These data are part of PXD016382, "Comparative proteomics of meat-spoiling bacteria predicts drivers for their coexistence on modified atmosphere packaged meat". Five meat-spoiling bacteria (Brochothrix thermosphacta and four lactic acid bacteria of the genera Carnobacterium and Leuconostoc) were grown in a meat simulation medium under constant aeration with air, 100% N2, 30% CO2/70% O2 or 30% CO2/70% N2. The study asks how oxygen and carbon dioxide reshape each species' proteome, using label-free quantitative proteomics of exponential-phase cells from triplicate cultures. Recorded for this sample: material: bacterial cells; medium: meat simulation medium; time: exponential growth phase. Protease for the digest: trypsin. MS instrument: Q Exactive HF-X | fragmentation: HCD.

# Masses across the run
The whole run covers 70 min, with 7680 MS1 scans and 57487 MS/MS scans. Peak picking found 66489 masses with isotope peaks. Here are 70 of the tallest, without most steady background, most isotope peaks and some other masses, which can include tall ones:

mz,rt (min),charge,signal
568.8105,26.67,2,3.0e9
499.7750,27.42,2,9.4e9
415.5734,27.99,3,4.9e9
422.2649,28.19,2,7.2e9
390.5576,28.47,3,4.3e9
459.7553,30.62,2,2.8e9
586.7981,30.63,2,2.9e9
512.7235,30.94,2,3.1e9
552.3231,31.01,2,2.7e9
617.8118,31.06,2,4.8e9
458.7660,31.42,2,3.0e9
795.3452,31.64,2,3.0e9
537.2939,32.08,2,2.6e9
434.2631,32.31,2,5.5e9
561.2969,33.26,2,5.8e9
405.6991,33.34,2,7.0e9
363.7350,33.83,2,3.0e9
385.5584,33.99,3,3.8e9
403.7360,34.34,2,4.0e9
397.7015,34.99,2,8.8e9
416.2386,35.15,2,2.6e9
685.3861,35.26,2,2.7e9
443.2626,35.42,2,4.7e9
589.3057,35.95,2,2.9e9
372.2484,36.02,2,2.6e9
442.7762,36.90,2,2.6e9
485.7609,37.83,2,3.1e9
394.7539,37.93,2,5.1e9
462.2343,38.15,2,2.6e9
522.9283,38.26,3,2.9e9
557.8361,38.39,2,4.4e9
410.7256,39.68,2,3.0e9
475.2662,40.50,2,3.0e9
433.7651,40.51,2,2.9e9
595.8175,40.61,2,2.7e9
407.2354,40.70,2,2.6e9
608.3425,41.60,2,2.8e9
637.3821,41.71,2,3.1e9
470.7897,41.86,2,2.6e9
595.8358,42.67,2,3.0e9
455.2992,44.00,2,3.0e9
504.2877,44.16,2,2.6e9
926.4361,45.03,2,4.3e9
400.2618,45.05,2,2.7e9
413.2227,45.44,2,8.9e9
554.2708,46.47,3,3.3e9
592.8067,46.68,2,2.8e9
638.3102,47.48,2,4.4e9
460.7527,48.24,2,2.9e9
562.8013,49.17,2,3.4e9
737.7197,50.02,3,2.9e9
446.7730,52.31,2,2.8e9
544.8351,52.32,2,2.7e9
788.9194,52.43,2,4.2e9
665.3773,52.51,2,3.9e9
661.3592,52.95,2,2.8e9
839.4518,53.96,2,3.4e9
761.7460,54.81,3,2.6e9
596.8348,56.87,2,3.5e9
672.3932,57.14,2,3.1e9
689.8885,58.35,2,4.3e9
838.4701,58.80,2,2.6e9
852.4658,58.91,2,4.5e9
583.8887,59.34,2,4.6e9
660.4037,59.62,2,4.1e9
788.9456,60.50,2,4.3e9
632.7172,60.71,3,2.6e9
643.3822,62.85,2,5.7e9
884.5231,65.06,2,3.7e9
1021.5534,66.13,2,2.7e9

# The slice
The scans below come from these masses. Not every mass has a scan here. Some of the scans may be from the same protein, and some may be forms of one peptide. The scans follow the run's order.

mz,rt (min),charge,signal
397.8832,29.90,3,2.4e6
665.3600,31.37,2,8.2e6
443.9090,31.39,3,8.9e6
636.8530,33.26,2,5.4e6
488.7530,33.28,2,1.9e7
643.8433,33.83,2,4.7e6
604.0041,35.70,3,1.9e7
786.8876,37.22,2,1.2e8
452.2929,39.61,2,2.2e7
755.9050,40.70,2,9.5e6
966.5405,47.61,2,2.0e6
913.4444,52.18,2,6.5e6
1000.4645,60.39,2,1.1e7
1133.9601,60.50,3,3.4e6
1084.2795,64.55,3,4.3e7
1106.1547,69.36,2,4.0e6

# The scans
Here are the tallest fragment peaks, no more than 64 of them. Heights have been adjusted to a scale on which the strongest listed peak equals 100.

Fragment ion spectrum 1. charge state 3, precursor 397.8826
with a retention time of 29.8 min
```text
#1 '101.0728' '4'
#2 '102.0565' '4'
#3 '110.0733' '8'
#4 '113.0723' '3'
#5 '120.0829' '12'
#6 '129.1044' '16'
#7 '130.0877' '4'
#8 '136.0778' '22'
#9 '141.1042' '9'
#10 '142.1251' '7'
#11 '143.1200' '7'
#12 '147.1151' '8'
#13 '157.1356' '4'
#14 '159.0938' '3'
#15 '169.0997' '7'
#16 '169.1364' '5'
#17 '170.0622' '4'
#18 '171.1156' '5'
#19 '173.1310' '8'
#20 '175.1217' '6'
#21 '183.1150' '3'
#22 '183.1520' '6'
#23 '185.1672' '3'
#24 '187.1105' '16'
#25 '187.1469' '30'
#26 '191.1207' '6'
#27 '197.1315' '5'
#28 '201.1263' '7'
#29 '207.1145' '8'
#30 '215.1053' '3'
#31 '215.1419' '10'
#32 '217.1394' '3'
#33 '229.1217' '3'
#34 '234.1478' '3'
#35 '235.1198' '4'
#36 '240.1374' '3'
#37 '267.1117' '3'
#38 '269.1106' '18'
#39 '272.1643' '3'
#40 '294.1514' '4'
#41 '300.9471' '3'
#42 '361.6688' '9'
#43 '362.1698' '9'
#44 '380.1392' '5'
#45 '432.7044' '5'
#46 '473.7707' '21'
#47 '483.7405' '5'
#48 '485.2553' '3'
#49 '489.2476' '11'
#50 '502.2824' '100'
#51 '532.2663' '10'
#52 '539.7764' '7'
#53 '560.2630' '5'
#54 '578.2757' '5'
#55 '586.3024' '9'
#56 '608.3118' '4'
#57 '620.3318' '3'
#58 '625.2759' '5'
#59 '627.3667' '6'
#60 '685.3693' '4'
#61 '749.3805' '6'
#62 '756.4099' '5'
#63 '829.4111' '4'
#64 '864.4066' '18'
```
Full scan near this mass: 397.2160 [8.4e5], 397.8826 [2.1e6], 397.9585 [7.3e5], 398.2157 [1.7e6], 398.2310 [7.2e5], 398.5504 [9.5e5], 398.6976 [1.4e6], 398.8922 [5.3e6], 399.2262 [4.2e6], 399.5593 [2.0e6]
Candidate: LTLDEEEKSK - firm
From: Formamidopyrimidine-DNA glycosylase (mutM, A0A1D2JZZ8)
Ions assigned: 187.15 = a2, 864.41 = y7, 129.10 = y1-H2O, 489.25 = y8^2, 215.14 = b2, 147.12 = y1, 539.78 = y9^2, 749.38 = y6, 197.13 = b2-H2O, 432.70 = y7^2, 102.06 = Imm-E, 130.09 = y1-NH3, 620.33 = y5, 234.15 = y2

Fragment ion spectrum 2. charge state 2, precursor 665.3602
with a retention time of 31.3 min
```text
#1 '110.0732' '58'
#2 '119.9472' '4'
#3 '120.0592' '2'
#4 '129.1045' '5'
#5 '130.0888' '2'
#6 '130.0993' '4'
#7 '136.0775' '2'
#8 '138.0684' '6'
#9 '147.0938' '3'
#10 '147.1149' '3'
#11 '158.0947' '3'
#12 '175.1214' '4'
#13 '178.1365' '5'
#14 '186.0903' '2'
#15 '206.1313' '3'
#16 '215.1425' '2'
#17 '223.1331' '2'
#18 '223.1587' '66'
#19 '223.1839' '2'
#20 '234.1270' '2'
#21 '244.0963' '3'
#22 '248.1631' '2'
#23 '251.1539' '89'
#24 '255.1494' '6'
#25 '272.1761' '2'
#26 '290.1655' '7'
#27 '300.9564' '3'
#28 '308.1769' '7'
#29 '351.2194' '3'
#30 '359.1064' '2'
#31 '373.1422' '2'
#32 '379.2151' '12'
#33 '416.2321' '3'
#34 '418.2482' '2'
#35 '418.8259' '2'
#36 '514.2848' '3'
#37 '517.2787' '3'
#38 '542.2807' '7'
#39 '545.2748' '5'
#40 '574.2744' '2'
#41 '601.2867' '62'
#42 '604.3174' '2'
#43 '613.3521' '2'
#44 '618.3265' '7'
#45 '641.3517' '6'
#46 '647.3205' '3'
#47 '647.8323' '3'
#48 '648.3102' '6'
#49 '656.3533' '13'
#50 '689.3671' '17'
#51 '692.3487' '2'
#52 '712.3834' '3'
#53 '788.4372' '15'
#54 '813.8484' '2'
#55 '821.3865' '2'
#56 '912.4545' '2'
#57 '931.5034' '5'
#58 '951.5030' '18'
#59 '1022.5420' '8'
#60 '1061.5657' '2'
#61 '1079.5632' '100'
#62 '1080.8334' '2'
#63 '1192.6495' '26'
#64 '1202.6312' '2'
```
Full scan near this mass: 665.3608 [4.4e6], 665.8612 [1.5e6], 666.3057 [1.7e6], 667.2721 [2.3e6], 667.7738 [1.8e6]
Candidate: HLGAYVATTGSPR - firm
From: NADPH:quinone reductase (CNY62_03590, A0A1D2KBN5)
Ions assigned: 1079.56 = y11, 251.15 = b2, 223.16 = a2, 110.07 = Imm-H, 1192.65 = y12, 951.50 = y9, 689.37 = y7, 788.44 = y8, 656.35 = precursor-H2O^2, 379.22 = b4, 1022.54 = y10, 542.28 = b5, 290.17 = b3-H2O, 618.33 = y6, 308.18 = b3, 641.35 = b6, 255.15 = y2-NH3, 175.12 = y1, 514.28 = a5, 517.28 = y5, 351.22 = a4, 712.38 = b7, 158.09 = y1-NH3, 416.23 = y4, 272.18 = y2, 613.35 = a6, 136.08 = Imm-Y

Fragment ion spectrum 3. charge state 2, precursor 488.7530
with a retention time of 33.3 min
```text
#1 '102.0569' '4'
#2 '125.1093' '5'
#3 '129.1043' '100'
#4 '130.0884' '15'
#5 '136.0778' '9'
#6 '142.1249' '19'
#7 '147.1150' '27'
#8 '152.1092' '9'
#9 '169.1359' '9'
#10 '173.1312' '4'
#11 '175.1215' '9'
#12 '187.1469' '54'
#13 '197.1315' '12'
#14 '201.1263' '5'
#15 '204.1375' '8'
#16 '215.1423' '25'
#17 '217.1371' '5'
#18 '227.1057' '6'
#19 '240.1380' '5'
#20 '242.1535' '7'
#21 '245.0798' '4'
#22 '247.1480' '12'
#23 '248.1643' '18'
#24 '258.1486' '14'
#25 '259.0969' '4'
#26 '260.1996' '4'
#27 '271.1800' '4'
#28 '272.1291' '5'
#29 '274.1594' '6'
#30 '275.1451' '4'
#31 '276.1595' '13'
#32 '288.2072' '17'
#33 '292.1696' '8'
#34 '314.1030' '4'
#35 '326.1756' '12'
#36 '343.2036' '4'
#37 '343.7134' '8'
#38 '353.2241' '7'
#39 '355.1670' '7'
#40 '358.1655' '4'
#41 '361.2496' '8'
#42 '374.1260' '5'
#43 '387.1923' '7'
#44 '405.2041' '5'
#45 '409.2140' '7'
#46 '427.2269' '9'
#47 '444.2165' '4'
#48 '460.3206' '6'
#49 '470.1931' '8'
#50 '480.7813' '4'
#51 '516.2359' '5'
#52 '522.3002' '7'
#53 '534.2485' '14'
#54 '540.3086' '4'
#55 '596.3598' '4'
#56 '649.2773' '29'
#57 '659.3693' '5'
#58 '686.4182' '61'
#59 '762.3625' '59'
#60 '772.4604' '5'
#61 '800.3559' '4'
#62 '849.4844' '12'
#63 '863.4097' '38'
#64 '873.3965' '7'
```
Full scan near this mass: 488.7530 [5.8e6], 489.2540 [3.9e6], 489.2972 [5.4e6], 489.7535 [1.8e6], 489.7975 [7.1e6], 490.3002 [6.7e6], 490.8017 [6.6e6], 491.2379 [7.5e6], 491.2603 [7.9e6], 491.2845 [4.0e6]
Against scan 1, this peptide measures about 215.13 Da lighter. Recurring here: scan 1's b2 and y1. Moved by the same mass: scan 1's y5 to 405.20 (y3 here), y6 to 534.25 (y4 here), y7 to 649.28 (y5 here).
Candidate: LTLDEEEK - firm
From: Formamidopyrimidine-DNA glycosylase (mutM, A0A1D2JZZ8)
Ions assigned: 129.10 = y1-H2O, 762.36 = y6, 187.15 = a2, 863.41 = y7, 649.28 = y5, 147.12 = y1, 215.14 = b2, 130.09 = y1-NH3, 258.15 = y2-H2O, 534.25 = y4, 276.16 = y2, 197.13 = b2-H2O, 387.19 = y3-H2O, 405.20 = y3, 374.13 = int. DEE, 516.24 = y4-H2O, 102.06 = Imm-E, 358.17 = int. LDE
Apparently also in the isolation window: KYPEVTIK (2+), giving 260.20 = y2, 292.17 = b2, 361.25 = y3, 460.32 = y4, 686.42 = y6, 849.48 = y7

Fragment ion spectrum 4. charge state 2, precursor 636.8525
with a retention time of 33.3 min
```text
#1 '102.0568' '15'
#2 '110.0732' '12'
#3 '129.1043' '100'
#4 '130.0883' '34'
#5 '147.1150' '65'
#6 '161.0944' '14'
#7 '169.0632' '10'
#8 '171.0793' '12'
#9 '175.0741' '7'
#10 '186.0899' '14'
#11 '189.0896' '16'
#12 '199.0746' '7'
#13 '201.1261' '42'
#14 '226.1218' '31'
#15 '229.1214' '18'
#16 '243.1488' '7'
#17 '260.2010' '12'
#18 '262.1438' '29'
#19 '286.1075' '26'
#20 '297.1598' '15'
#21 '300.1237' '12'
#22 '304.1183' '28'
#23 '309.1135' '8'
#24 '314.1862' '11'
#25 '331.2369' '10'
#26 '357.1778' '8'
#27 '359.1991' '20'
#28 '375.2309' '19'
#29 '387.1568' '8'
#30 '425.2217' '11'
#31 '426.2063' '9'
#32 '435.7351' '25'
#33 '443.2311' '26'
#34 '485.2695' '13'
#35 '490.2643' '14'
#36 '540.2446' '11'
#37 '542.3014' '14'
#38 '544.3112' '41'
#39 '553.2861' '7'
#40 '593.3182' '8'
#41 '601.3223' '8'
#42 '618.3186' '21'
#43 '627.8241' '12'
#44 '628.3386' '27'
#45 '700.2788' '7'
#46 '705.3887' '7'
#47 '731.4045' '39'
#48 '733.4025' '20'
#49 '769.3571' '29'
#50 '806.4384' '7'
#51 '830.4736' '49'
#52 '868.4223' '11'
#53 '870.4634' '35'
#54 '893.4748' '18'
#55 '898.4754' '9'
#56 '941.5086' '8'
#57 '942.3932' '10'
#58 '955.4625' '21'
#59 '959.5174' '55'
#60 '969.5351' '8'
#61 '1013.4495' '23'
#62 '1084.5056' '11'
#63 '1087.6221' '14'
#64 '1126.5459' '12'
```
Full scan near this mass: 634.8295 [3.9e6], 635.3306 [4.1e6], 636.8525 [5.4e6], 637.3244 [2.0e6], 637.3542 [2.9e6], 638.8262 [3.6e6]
Candidate: ANKEVLQDIDK - firm
From: PTS beta-glucoside transporter subunit EIIBCA (CNY62_04810, A0A1D2LFM2)
Ions assigned: 129.10 = y1-H2O, 147.12 = y1, 959.52 = y8, 830.47 = y7, 201.13 = int. EV-CO, 544.31 = y9^2, 731.40 = y6, 130.09 = y1-NH3, 262.14 = y2, 628.34 = precursor-NH3^2, 443.23 = b4, 618.32 = y5, 375.23 = y3, 229.12 = int. EV, 297.16 = b3-NH3, 102.06 = Imm-E, 542.30 = b5, 186.09 = b2, 1087.62 = y9, 425.22 = b4-H2O, 314.19 = b3, 169.06 = b2-NH3, 426.21 = b4-NH3, 898.48 = b8, 941.51 = y8-H2O, 243.15 = int. NK

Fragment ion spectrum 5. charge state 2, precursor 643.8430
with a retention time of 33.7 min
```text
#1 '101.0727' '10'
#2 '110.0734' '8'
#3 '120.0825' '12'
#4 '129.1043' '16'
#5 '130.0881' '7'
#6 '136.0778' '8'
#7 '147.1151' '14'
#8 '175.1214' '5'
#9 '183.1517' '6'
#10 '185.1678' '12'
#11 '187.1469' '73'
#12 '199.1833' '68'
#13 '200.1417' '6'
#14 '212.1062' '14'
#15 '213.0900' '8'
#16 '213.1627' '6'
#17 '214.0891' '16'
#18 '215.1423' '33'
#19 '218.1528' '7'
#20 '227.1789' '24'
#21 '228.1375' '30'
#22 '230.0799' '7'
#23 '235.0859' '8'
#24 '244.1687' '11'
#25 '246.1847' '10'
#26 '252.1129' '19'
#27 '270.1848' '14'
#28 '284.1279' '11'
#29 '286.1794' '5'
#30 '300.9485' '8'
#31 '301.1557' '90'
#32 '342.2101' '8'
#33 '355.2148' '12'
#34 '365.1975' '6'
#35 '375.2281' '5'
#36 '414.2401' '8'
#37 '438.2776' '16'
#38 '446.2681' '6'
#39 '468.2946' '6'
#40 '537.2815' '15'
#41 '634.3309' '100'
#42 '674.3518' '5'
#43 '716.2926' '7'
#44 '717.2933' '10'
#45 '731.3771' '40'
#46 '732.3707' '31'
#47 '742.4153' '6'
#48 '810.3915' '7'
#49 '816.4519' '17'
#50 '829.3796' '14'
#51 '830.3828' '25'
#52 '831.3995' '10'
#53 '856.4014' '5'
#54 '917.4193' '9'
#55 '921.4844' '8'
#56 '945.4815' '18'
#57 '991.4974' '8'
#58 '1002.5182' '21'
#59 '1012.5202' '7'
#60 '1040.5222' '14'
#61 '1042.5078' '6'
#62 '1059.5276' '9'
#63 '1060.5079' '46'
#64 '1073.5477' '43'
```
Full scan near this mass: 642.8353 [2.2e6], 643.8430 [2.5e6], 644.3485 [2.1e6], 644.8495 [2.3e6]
Candidate: IIDN(+0.98)VGGEQNVK - good
From: PTS beta-glucoside transporter subunit EIIBCA (CNY62_04810, A0A1D2LFM2)
Ions assigned: 199.18 = a2, 1060.51 = y10, 731.38 = y7, 227.18 = b2, 945.48 = y9, 129.10 = y1-H2O, 147.12 = y1, 101.07 = Imm-Q, 246.18 = y2, 342.21 = b3, 130.09 = y1-NH3, 674.35 = y6

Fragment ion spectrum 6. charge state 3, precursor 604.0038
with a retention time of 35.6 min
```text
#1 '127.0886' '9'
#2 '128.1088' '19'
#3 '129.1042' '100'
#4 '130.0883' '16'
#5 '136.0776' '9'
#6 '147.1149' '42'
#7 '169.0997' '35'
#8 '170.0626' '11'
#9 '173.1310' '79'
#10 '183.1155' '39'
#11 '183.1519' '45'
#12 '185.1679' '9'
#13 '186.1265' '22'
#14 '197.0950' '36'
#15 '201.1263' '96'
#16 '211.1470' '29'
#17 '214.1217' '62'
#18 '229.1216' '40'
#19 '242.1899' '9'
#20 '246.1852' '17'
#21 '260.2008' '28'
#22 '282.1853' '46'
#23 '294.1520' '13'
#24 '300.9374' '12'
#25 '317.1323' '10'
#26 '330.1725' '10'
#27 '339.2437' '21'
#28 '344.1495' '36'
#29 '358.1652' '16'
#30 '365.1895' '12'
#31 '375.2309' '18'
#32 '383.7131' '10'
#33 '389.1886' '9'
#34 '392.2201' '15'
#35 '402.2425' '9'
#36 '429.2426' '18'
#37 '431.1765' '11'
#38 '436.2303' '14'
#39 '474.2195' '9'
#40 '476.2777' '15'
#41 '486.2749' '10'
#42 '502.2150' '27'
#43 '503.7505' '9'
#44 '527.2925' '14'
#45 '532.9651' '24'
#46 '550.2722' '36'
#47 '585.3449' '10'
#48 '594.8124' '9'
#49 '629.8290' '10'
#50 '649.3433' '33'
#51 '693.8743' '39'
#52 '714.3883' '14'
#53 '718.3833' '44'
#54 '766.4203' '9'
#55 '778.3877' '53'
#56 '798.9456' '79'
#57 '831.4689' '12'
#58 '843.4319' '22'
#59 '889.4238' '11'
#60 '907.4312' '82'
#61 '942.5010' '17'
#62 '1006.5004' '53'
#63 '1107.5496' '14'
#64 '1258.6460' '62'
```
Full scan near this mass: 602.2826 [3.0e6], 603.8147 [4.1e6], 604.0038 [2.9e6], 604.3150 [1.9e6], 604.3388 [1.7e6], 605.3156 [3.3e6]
Candidate: VNPIKPSNELNQTEVK - firm
From: Formamidopyrimidine-DNA glycosylase (mutM, A0A1D2JZZ8)
Ions assigned: 129.10 = y1-H2O, 798.95 = y14^2, 214.12 = b2, 1258.65 = y11, 718.38 = y6, 147.11 = y1, 693.87 = y12^2, 197.10 = b2-NH3, 532.97 = y14^3, 186.13 = a2, 339.24 = int. PIK, 375.23 = y3, 246.19 = y2, 942.50 = y8-H2O, 130.09 = y1-NH3, 476.28 = y4, 294.15 = b3-NH3, 831.47 = y7, 629.83 = y11^2, 330.17 = int. TEV
Apparently also in the isolation window: VTVEEVNAAM(+15.99)K (2+), giving 201.13 = b2, 365.19 = y3, 429.24 = b4, 436.23 = y4, 550.27 = y5, 649.34 = y6, 778.39 = y7, 907.43 = y8, 1006.50 = y9, 1107.55 = y10

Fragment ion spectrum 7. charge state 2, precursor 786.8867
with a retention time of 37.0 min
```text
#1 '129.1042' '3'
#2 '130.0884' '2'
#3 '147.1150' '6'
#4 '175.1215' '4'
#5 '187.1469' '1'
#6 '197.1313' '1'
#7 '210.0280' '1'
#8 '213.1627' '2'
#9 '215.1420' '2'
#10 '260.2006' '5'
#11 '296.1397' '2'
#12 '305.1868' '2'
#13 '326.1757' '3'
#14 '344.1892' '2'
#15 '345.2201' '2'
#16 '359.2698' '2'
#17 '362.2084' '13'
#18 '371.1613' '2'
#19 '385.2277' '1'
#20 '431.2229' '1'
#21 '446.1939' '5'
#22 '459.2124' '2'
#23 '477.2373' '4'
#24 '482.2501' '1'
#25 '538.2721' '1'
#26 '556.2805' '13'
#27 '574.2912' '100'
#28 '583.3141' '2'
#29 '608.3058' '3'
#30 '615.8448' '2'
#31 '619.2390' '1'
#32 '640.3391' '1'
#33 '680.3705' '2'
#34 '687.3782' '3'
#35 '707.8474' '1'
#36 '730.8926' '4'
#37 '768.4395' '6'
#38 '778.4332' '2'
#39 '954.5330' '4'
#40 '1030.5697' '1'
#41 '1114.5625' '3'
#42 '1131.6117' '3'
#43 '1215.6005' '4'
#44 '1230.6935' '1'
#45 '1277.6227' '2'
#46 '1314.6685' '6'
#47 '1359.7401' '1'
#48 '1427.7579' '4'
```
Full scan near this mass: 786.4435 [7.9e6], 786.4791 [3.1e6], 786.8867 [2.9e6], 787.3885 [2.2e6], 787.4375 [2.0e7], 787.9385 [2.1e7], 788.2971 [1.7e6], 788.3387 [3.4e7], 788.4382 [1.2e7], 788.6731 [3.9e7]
Candidate: GTHYC(+57.02)PAC(+57.02)QPLLR - good
From: Formamidopyrimidine-DNA glycosylase (mutM, A0A1D2JZZ8)
Ions assigned: 954.53 = y8, 175.12 = y1, 1114.56 = y9, 296.14 = b3, 1277.62 = y10, 619.24 = b5, 707.85 = y11^2
Apparently also in the isolation window: ITEVTAERGEEVLK (2+), giving 147.12 = y1, 215.14 = b2, 260.20 = y2, 344.19 = b3, 359.27 = y3, 1030.57 = y9, 1131.61 = y10, 1215.60 = b11, 1230.69 = y11, 1314.67 = b12, 1359.74 = y12, 1427.76 = b13

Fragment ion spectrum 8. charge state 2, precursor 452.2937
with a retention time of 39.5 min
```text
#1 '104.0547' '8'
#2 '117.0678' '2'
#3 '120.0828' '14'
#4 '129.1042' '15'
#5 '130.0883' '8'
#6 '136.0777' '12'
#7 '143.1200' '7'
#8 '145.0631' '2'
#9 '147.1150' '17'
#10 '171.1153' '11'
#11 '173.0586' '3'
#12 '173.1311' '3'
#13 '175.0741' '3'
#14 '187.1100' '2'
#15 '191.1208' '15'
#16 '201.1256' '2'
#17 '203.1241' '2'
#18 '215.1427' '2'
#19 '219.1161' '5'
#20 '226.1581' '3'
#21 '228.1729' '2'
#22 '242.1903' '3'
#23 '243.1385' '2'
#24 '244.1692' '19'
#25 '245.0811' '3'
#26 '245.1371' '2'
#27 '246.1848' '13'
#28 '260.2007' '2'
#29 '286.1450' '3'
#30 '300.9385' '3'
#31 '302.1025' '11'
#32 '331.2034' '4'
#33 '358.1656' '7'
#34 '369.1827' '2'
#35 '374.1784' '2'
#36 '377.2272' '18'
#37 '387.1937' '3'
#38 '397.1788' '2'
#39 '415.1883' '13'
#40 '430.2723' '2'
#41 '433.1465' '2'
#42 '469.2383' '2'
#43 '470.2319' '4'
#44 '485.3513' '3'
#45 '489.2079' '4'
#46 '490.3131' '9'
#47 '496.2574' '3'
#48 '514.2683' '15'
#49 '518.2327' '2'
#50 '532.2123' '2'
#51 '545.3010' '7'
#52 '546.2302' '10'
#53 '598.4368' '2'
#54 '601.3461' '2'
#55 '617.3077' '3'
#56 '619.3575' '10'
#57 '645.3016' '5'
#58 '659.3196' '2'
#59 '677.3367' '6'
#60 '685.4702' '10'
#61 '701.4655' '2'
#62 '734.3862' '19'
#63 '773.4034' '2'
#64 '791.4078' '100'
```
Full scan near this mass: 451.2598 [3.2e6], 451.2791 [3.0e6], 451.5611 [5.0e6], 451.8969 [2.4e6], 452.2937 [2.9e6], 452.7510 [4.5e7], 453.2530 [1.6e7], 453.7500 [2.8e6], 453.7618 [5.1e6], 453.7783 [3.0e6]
Candidate: AFSILKPK - good; else FASILKPK - speculative
More than one peptide fits the precursor and some of the fragments.
From: NADPH:quinone reductase (CNY62_03590, A0A1D2KBN5)
Ions assigned under the best match: 244.17 = y2, 147.12 = y1, 191.12 = a2, 129.10 = y1-H2O, 120.08 = Imm-F, 685.47 = y6, 130.09 = y1-NH3, 219.12 = b2, 485.35 = y4, 226.16 = y2-H2O, 598.44 = y5

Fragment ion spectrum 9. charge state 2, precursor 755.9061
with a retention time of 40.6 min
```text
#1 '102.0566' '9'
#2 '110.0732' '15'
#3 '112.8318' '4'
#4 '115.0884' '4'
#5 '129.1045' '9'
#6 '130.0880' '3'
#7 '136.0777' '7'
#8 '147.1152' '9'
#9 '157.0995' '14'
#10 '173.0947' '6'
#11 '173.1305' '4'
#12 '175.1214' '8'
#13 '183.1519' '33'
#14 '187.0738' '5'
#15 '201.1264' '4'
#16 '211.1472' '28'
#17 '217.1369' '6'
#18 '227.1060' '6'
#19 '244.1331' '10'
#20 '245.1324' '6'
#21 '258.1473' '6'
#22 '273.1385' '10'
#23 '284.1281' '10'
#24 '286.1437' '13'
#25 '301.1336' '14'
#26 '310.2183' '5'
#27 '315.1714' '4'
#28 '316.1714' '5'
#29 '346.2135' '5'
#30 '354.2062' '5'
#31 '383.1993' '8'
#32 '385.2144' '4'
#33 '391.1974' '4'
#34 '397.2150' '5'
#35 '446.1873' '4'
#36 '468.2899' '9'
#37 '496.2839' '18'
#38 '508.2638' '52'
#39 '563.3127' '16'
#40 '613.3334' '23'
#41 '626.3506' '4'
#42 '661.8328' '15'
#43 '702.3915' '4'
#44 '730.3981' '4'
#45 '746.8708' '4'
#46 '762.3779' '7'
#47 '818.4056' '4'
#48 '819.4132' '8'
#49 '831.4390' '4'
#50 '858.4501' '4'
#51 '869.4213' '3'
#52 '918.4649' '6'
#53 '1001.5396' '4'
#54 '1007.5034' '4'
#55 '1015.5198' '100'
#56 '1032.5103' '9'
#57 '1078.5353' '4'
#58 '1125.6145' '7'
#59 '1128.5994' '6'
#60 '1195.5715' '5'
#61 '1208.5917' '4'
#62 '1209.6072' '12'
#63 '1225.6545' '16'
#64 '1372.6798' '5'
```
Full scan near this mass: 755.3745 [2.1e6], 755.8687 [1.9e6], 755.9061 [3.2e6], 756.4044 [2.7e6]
Candidate: VGEPLPSENELAQK - firm
From: Trehalose operon repressor (treR, A0A1D2K5J6)
Ions assigned: 1015.52 = y9, 508.26 = y9^2, 183.15 = int. PL-CO, 211.15 = int. PL, 613.33 = y11^2, 496.28 = b5, 1225.65 = y11, 157.10 = b2, 286.14 = b3, 284.13 = int. GEP, 468.29 = a5, 147.12 = y1, 129.10 = a2, 102.06 = Imm-E, 383.20 = b4, 918.46 = y8, 227.11 = int. EP, 1128.60 = y10, 258.15 = a3, 346.21 = y3, 397.22 = int. GEPL, 187.07 = int. GE, 702.39 = y6, 831.44 = y7, 130.09 = y1-NH3
Apparently also in the isolation window: TAAAYGNVTEVEER (2+), giving 173.09 = b2, 175.12 = y1, 244.13 = b3, 315.17 = b4, 762.38 = y6, 1032.51 = y9, 1195.57 = y10

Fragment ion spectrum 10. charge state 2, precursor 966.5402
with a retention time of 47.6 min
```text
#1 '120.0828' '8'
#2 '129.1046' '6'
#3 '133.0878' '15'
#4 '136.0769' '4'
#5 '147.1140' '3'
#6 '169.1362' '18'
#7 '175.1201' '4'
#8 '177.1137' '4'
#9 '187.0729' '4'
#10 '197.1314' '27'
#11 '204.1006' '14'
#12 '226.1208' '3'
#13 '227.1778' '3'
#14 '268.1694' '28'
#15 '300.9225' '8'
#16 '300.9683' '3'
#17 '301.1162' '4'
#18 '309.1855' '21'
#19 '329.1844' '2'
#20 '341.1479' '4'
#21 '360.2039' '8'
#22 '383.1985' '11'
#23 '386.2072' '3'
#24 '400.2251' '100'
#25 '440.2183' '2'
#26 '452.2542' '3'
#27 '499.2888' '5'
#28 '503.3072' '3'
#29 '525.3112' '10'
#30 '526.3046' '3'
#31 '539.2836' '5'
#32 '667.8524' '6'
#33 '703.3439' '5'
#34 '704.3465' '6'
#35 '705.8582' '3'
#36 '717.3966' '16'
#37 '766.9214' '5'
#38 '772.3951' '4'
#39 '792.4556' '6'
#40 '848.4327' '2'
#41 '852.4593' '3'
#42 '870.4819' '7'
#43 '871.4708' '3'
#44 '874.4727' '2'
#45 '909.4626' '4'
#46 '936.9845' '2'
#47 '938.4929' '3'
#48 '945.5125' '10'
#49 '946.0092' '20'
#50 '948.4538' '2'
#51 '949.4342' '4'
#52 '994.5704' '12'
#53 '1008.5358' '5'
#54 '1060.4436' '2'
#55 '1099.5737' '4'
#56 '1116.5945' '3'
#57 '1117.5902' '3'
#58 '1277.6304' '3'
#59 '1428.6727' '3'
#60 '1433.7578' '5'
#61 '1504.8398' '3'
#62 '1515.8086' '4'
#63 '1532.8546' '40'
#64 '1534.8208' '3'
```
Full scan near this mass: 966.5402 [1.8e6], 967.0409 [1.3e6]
Candidate: KAEPVPAVTTPENVVPVAN - good
From: PTS beta-glucoside transporter subunit EIIBCA (CNY62_04810, A0A1D2LFM2)
Ions assigned: 400.23 = y4, 1532.85 = b15, 268.17 = int. VPA, 197.13 = int. PV, 169.14 = int. PV-CO, 717.40 = b14^2, 204.10 = y2, 994.57 = b10, 383.20 = y4-NH3, 525.31 = b5, 667.85 = b13^2, 792.46 = b8, 1433.76 = b14, 539.28 = int. PENVV, 499.29 = y5, 766.92 = b15^2, 341.15 = int. PEN, 187.07 = y2-NH3, 1515.81 = b15-NH3, 938.49 = y9, 1504.84 = a15, 440.22 = int. PENV, 329.18 = b3

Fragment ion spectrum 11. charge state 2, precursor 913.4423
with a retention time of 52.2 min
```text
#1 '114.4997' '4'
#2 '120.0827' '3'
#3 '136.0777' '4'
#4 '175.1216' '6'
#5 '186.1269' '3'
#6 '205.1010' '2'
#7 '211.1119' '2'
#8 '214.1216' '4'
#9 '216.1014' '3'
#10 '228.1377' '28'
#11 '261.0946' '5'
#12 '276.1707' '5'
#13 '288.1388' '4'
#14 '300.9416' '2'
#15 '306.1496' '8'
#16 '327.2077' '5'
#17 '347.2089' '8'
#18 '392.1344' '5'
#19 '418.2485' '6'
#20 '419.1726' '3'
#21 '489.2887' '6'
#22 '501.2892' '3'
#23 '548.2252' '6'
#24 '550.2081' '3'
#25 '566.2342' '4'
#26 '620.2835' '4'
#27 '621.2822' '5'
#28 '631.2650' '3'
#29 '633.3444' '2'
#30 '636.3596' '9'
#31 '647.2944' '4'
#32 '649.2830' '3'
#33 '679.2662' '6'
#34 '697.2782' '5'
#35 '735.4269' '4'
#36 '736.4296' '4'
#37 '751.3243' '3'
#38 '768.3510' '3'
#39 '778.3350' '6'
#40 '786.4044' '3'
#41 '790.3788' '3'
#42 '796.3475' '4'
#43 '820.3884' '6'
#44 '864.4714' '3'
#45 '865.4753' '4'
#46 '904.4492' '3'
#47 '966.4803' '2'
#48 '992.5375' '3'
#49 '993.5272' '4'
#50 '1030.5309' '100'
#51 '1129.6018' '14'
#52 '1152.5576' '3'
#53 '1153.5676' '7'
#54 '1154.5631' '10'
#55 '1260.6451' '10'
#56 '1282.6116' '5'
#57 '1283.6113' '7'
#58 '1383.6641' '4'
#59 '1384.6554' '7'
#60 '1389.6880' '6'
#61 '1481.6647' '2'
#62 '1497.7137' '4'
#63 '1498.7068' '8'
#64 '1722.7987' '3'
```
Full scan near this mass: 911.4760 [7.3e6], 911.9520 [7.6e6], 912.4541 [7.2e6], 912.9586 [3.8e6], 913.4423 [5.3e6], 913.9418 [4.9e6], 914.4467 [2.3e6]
Candidate: FGTMEMVPLGQEETTR - firm
From: Formamidopyrimidine-DNA glycosylase (mutM, A0A1D2JZZ8)
Ions assigned: 1030.53 = y9, 1129.60 = y10, 1260.65 = y11, 306.15 = b3, 679.27 = b6-H2O, 778.34 = b7-H2O, 820.39 = y7, 548.23 = b5-H2O, 1389.69 = y12, 175.12 = y1, 276.17 = y2, 697.28 = b6, 261.09 = int. ME, 392.13 = int. MEM, 566.23 = b5, 796.35 = b7, 288.14 = b3-H2O, 120.08 = Imm-F, 768.35 = a7, 205.10 = b2
Apparently also in the isolation window: INVNTEC(+57.02)QEVFAAATR (2+), giving 228.14 = b2, 327.21 = b3, 347.21 = y3, 418.25 = y4, 489.29 = y5, 636.36 = y6, 735.43 = y7, 864.47 = y8, 992.54 = y9, 1152.56 = y10

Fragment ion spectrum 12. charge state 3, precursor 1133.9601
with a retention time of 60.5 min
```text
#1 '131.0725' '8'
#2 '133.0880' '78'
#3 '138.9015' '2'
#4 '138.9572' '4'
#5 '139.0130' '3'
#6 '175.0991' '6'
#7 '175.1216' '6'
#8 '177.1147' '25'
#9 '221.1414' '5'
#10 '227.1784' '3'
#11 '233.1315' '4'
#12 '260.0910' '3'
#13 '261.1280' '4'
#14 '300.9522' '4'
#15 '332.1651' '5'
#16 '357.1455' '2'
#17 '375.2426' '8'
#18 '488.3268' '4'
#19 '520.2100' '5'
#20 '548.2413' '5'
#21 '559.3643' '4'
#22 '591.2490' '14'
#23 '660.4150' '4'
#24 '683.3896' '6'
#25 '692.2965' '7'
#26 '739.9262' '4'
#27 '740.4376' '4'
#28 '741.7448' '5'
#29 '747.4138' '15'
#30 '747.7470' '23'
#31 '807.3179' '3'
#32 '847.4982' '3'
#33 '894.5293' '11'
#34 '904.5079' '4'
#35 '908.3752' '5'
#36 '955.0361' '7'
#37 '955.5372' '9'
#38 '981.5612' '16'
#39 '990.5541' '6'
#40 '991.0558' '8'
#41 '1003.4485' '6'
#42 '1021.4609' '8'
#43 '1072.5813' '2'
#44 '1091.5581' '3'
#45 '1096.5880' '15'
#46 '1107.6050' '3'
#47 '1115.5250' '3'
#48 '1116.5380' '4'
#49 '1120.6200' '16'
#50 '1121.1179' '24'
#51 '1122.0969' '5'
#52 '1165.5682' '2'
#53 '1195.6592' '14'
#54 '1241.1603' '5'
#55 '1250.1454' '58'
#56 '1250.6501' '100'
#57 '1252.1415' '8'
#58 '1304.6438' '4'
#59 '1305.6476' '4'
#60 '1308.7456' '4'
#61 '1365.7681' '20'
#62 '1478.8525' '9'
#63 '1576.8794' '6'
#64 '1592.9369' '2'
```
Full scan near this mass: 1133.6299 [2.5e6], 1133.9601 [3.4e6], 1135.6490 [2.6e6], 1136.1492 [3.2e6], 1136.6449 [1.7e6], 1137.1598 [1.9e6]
Candidate: VAEQGISVKITPAAIDVVASAGFDPEYGARPIR selected as M+2 - speculative
From: ATP-dependent Clp protease ATP-binding subunit (C122C_0264, A0A9Q3SW81, Leuconostoc gasicomitatum), if the peptide is right
Ions assigned: 1365.77 = b14, 1478.85 = b15, 683.39 = b14^2, 175.12 = y1, 739.93 = b15^2

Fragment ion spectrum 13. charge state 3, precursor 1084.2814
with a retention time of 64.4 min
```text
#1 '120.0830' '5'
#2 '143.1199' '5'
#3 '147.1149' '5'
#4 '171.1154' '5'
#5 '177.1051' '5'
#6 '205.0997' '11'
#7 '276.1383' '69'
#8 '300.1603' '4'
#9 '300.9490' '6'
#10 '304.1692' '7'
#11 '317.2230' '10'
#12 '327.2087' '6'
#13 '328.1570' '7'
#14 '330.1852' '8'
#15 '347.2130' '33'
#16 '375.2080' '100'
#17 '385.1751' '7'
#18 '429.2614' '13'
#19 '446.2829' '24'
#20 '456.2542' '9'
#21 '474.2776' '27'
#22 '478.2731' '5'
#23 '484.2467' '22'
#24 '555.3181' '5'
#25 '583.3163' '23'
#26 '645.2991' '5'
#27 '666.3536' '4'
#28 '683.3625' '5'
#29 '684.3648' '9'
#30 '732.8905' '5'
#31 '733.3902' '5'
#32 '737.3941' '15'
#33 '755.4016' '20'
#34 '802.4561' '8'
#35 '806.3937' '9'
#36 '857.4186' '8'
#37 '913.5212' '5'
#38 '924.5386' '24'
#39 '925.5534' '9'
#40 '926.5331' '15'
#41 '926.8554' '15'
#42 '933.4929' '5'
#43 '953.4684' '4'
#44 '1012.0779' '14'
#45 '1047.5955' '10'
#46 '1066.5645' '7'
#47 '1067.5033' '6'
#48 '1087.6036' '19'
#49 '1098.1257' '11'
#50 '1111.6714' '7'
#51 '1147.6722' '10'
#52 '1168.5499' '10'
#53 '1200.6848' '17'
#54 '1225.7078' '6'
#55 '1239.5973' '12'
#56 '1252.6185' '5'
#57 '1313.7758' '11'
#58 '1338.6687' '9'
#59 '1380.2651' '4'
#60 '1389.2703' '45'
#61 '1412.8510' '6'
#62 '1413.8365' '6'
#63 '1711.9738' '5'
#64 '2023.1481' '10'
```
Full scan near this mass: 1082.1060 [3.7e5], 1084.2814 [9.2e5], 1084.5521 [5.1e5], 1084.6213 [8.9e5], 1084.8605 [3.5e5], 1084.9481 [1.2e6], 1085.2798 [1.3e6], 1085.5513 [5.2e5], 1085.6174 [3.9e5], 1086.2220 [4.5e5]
Candidate: GFAVVPTEGVVTAPVDGEIVILYGTQHAIGIK - firm
From: PTS beta-glucoside transporter subunit EIIBCA (CNY62_04810, A0A1D2LFM2)
Ions assigned: 375.21 = b4, 276.14 = b3, 1389.27 = y27^2, 347.21 = a4, 474.28 = b5, 446.28 = a5, 924.54 = y9, 583.32 = int. PTEGVV, 484.25 = int. PTEGV, 1087.60 = y10, 1200.68 = y11, 1012.08 = y19^2, 205.10 = b2, 1313.78 = y12, 1098.13 = y21^2, 1047.60 = y20^2, 2023.15 = y19, 317.22 = y3, 385.18 = int. PTEG, 328.16 = int. PTE, 1412.85 = y13, 1225.71 = y24^2, 120.08 = Imm-F, 143.12 = int. AV-CO, 171.12 = int. AV, 147.11 = y1, 177.11 = a2, 300.16 = int. GEI, 1380.27 = y27-H2O^2

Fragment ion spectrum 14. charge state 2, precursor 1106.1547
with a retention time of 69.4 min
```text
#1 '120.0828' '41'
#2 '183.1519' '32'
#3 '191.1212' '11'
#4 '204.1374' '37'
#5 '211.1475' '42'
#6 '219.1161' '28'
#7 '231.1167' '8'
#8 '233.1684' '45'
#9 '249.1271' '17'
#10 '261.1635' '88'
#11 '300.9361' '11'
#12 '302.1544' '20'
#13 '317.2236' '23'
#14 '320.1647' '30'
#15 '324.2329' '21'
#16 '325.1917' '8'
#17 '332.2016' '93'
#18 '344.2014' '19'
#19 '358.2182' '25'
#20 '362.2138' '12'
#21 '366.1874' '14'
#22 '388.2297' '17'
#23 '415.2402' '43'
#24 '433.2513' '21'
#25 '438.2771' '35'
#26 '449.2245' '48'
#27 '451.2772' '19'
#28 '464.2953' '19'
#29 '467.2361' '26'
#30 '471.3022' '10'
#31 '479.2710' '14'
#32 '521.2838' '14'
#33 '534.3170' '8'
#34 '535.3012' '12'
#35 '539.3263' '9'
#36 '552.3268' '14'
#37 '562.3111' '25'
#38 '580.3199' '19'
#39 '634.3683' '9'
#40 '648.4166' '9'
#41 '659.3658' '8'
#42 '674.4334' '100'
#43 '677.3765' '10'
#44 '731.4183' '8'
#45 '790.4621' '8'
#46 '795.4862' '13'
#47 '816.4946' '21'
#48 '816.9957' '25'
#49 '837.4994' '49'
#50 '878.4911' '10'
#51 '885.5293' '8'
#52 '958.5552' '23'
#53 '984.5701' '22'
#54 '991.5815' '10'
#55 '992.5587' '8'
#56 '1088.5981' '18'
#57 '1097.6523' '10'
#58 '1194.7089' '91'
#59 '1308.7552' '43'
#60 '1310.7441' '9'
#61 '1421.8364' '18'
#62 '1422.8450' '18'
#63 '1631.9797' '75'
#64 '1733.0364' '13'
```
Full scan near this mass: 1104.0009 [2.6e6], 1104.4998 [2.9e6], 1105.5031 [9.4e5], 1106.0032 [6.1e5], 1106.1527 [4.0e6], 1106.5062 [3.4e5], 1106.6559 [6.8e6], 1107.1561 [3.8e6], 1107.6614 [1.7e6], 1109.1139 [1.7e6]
Candidate: IFAFTPILNPLFYPLFIGK - firm
From: PTS beta-glucoside transporter subunit EIIBCA (CNY62_04810, A0A1D2LFM2)
Ions assigned: 674.43 = y6, 332.20 = b3, 1194.71 = y10, 261.16 = b2, 1631.98 = y14, 837.50 = y7, 233.17 = a2, 1308.76 = y11, 211.15 = int. PI, 120.08 = Imm-F, 204.14 = y2, 438.28 = int. PILN, 183.15 = int. PI-CO, 320.16 = int. AFT, 219.12 = int. FA, 467.24 = int. FAFT, 562.31 = b5-H2O, 817.00 = y14^2 M+1, 358.22 = int. PLF, 317.22 = y3, 984.57 = y8, 324.23 = int. PIL, 816.49 = y14^2, 302.15 = int. AFT-H2O, 464.30 = y4, 580.32 = b5, 451.28 = a4, 1422.85 = y12 M+1, 1421.84 = y12, 249.13 = int. FT, 552.33 = a5, 479.27 = b4, 366.19 = int. FAF, 521.28 = int. PLFY, 1733.04 = y15, 191.12 = int. FA-CO, 471.30 = int. PLFI, 677.38 = b6, 1097.65 = y9, 648.42 = int. PILNPL, 790.46 = b7, 231.12 = int. FT-H2O, 731.42 = int. PLFYPL, 325.19 = int. LNP, 659.37 = b6-H2O, 885.53 = b8-H2O

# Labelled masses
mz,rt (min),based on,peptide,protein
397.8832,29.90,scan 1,LTLDEEEKSK,mutM
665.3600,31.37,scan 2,HLGAYVATTGSPR,NADPH:quinone reductase (A0A1D2KBN5)
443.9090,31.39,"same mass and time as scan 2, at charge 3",HLGAYVATTGSPR,NADPH:quinone reductase (A0A1D2KBN5)
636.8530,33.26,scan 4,ANKEVLQDIDK,PTS beta-glucoside transporter subunit EIIBCA (A0A1D2LFM2)
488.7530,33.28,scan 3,LTLDEEEK,mutM
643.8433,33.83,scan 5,IIDN(+0.98)VGGEQNVK,PTS beta-glucoside transporter subunit EIIBCA (A0A1D2LFM2)
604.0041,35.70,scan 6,VNPIKPSNELNQTEVK,mutM
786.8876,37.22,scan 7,GTHYC(+57.02)PAC(+57.02)QPLLR,mutM
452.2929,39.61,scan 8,AFSILKPK,NADPH:quinone reductase (A0A1D2KBN5)
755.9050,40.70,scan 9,VGEPLPSENELAQK,treR
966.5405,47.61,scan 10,KAEPVPAVTTPENVVPVAN,PTS beta-glucoside transporter subunit EIIBCA (A0A1D2LFM2)
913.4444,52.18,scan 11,FGTMEMVPLGQEETTR,mutM
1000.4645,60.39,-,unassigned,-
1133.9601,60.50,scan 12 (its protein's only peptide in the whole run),VAEQGISVKITPAAIDVVASAGFDPEYGARPIR selected as M+2 (only a guess),"ATP-dependent Clp protease ATP-binding subunit (A0A9Q3SW81), if the peptide is right (rests on one peptide)"
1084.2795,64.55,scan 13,GFAVVPTEGVVTAPVDGEIVILYGTQHAIGIK,PTS beta-glucoside transporter subunit EIIBCA (A0A1D2LFM2)
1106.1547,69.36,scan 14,IFAFTPILNPLFYPLFIGK,PTS beta-glucoside transporter subunit EIIBCA (A0A1D2LFM2)

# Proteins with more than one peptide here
- Scans 1, 3, 6, 7 and 11: 5 peptides of Formamidopyrimidine-DNA glycosylase (mutM, A0A1D2JZZ8). These scans cover residues 82-91, 113-128, 185-200 and 264-276 of its 277 residues.
- Scans 2 and 8: 2 peptides of NADPH:quinone reductase (CNY62_03590, A0A1D2KBN5). These scans cover residues 167-179 and 222-229 of its 337 residues.
- Scans 4, 5, 10, 13 and 14: 5 peptides of PTS beta-glucoside transporter subunit EIIBCA (CNY62_04810, A0A1D2LFM2). These scans cover residues 12-23, 42-52, 402-420, 452-470 and 503-534 of its 622 residues.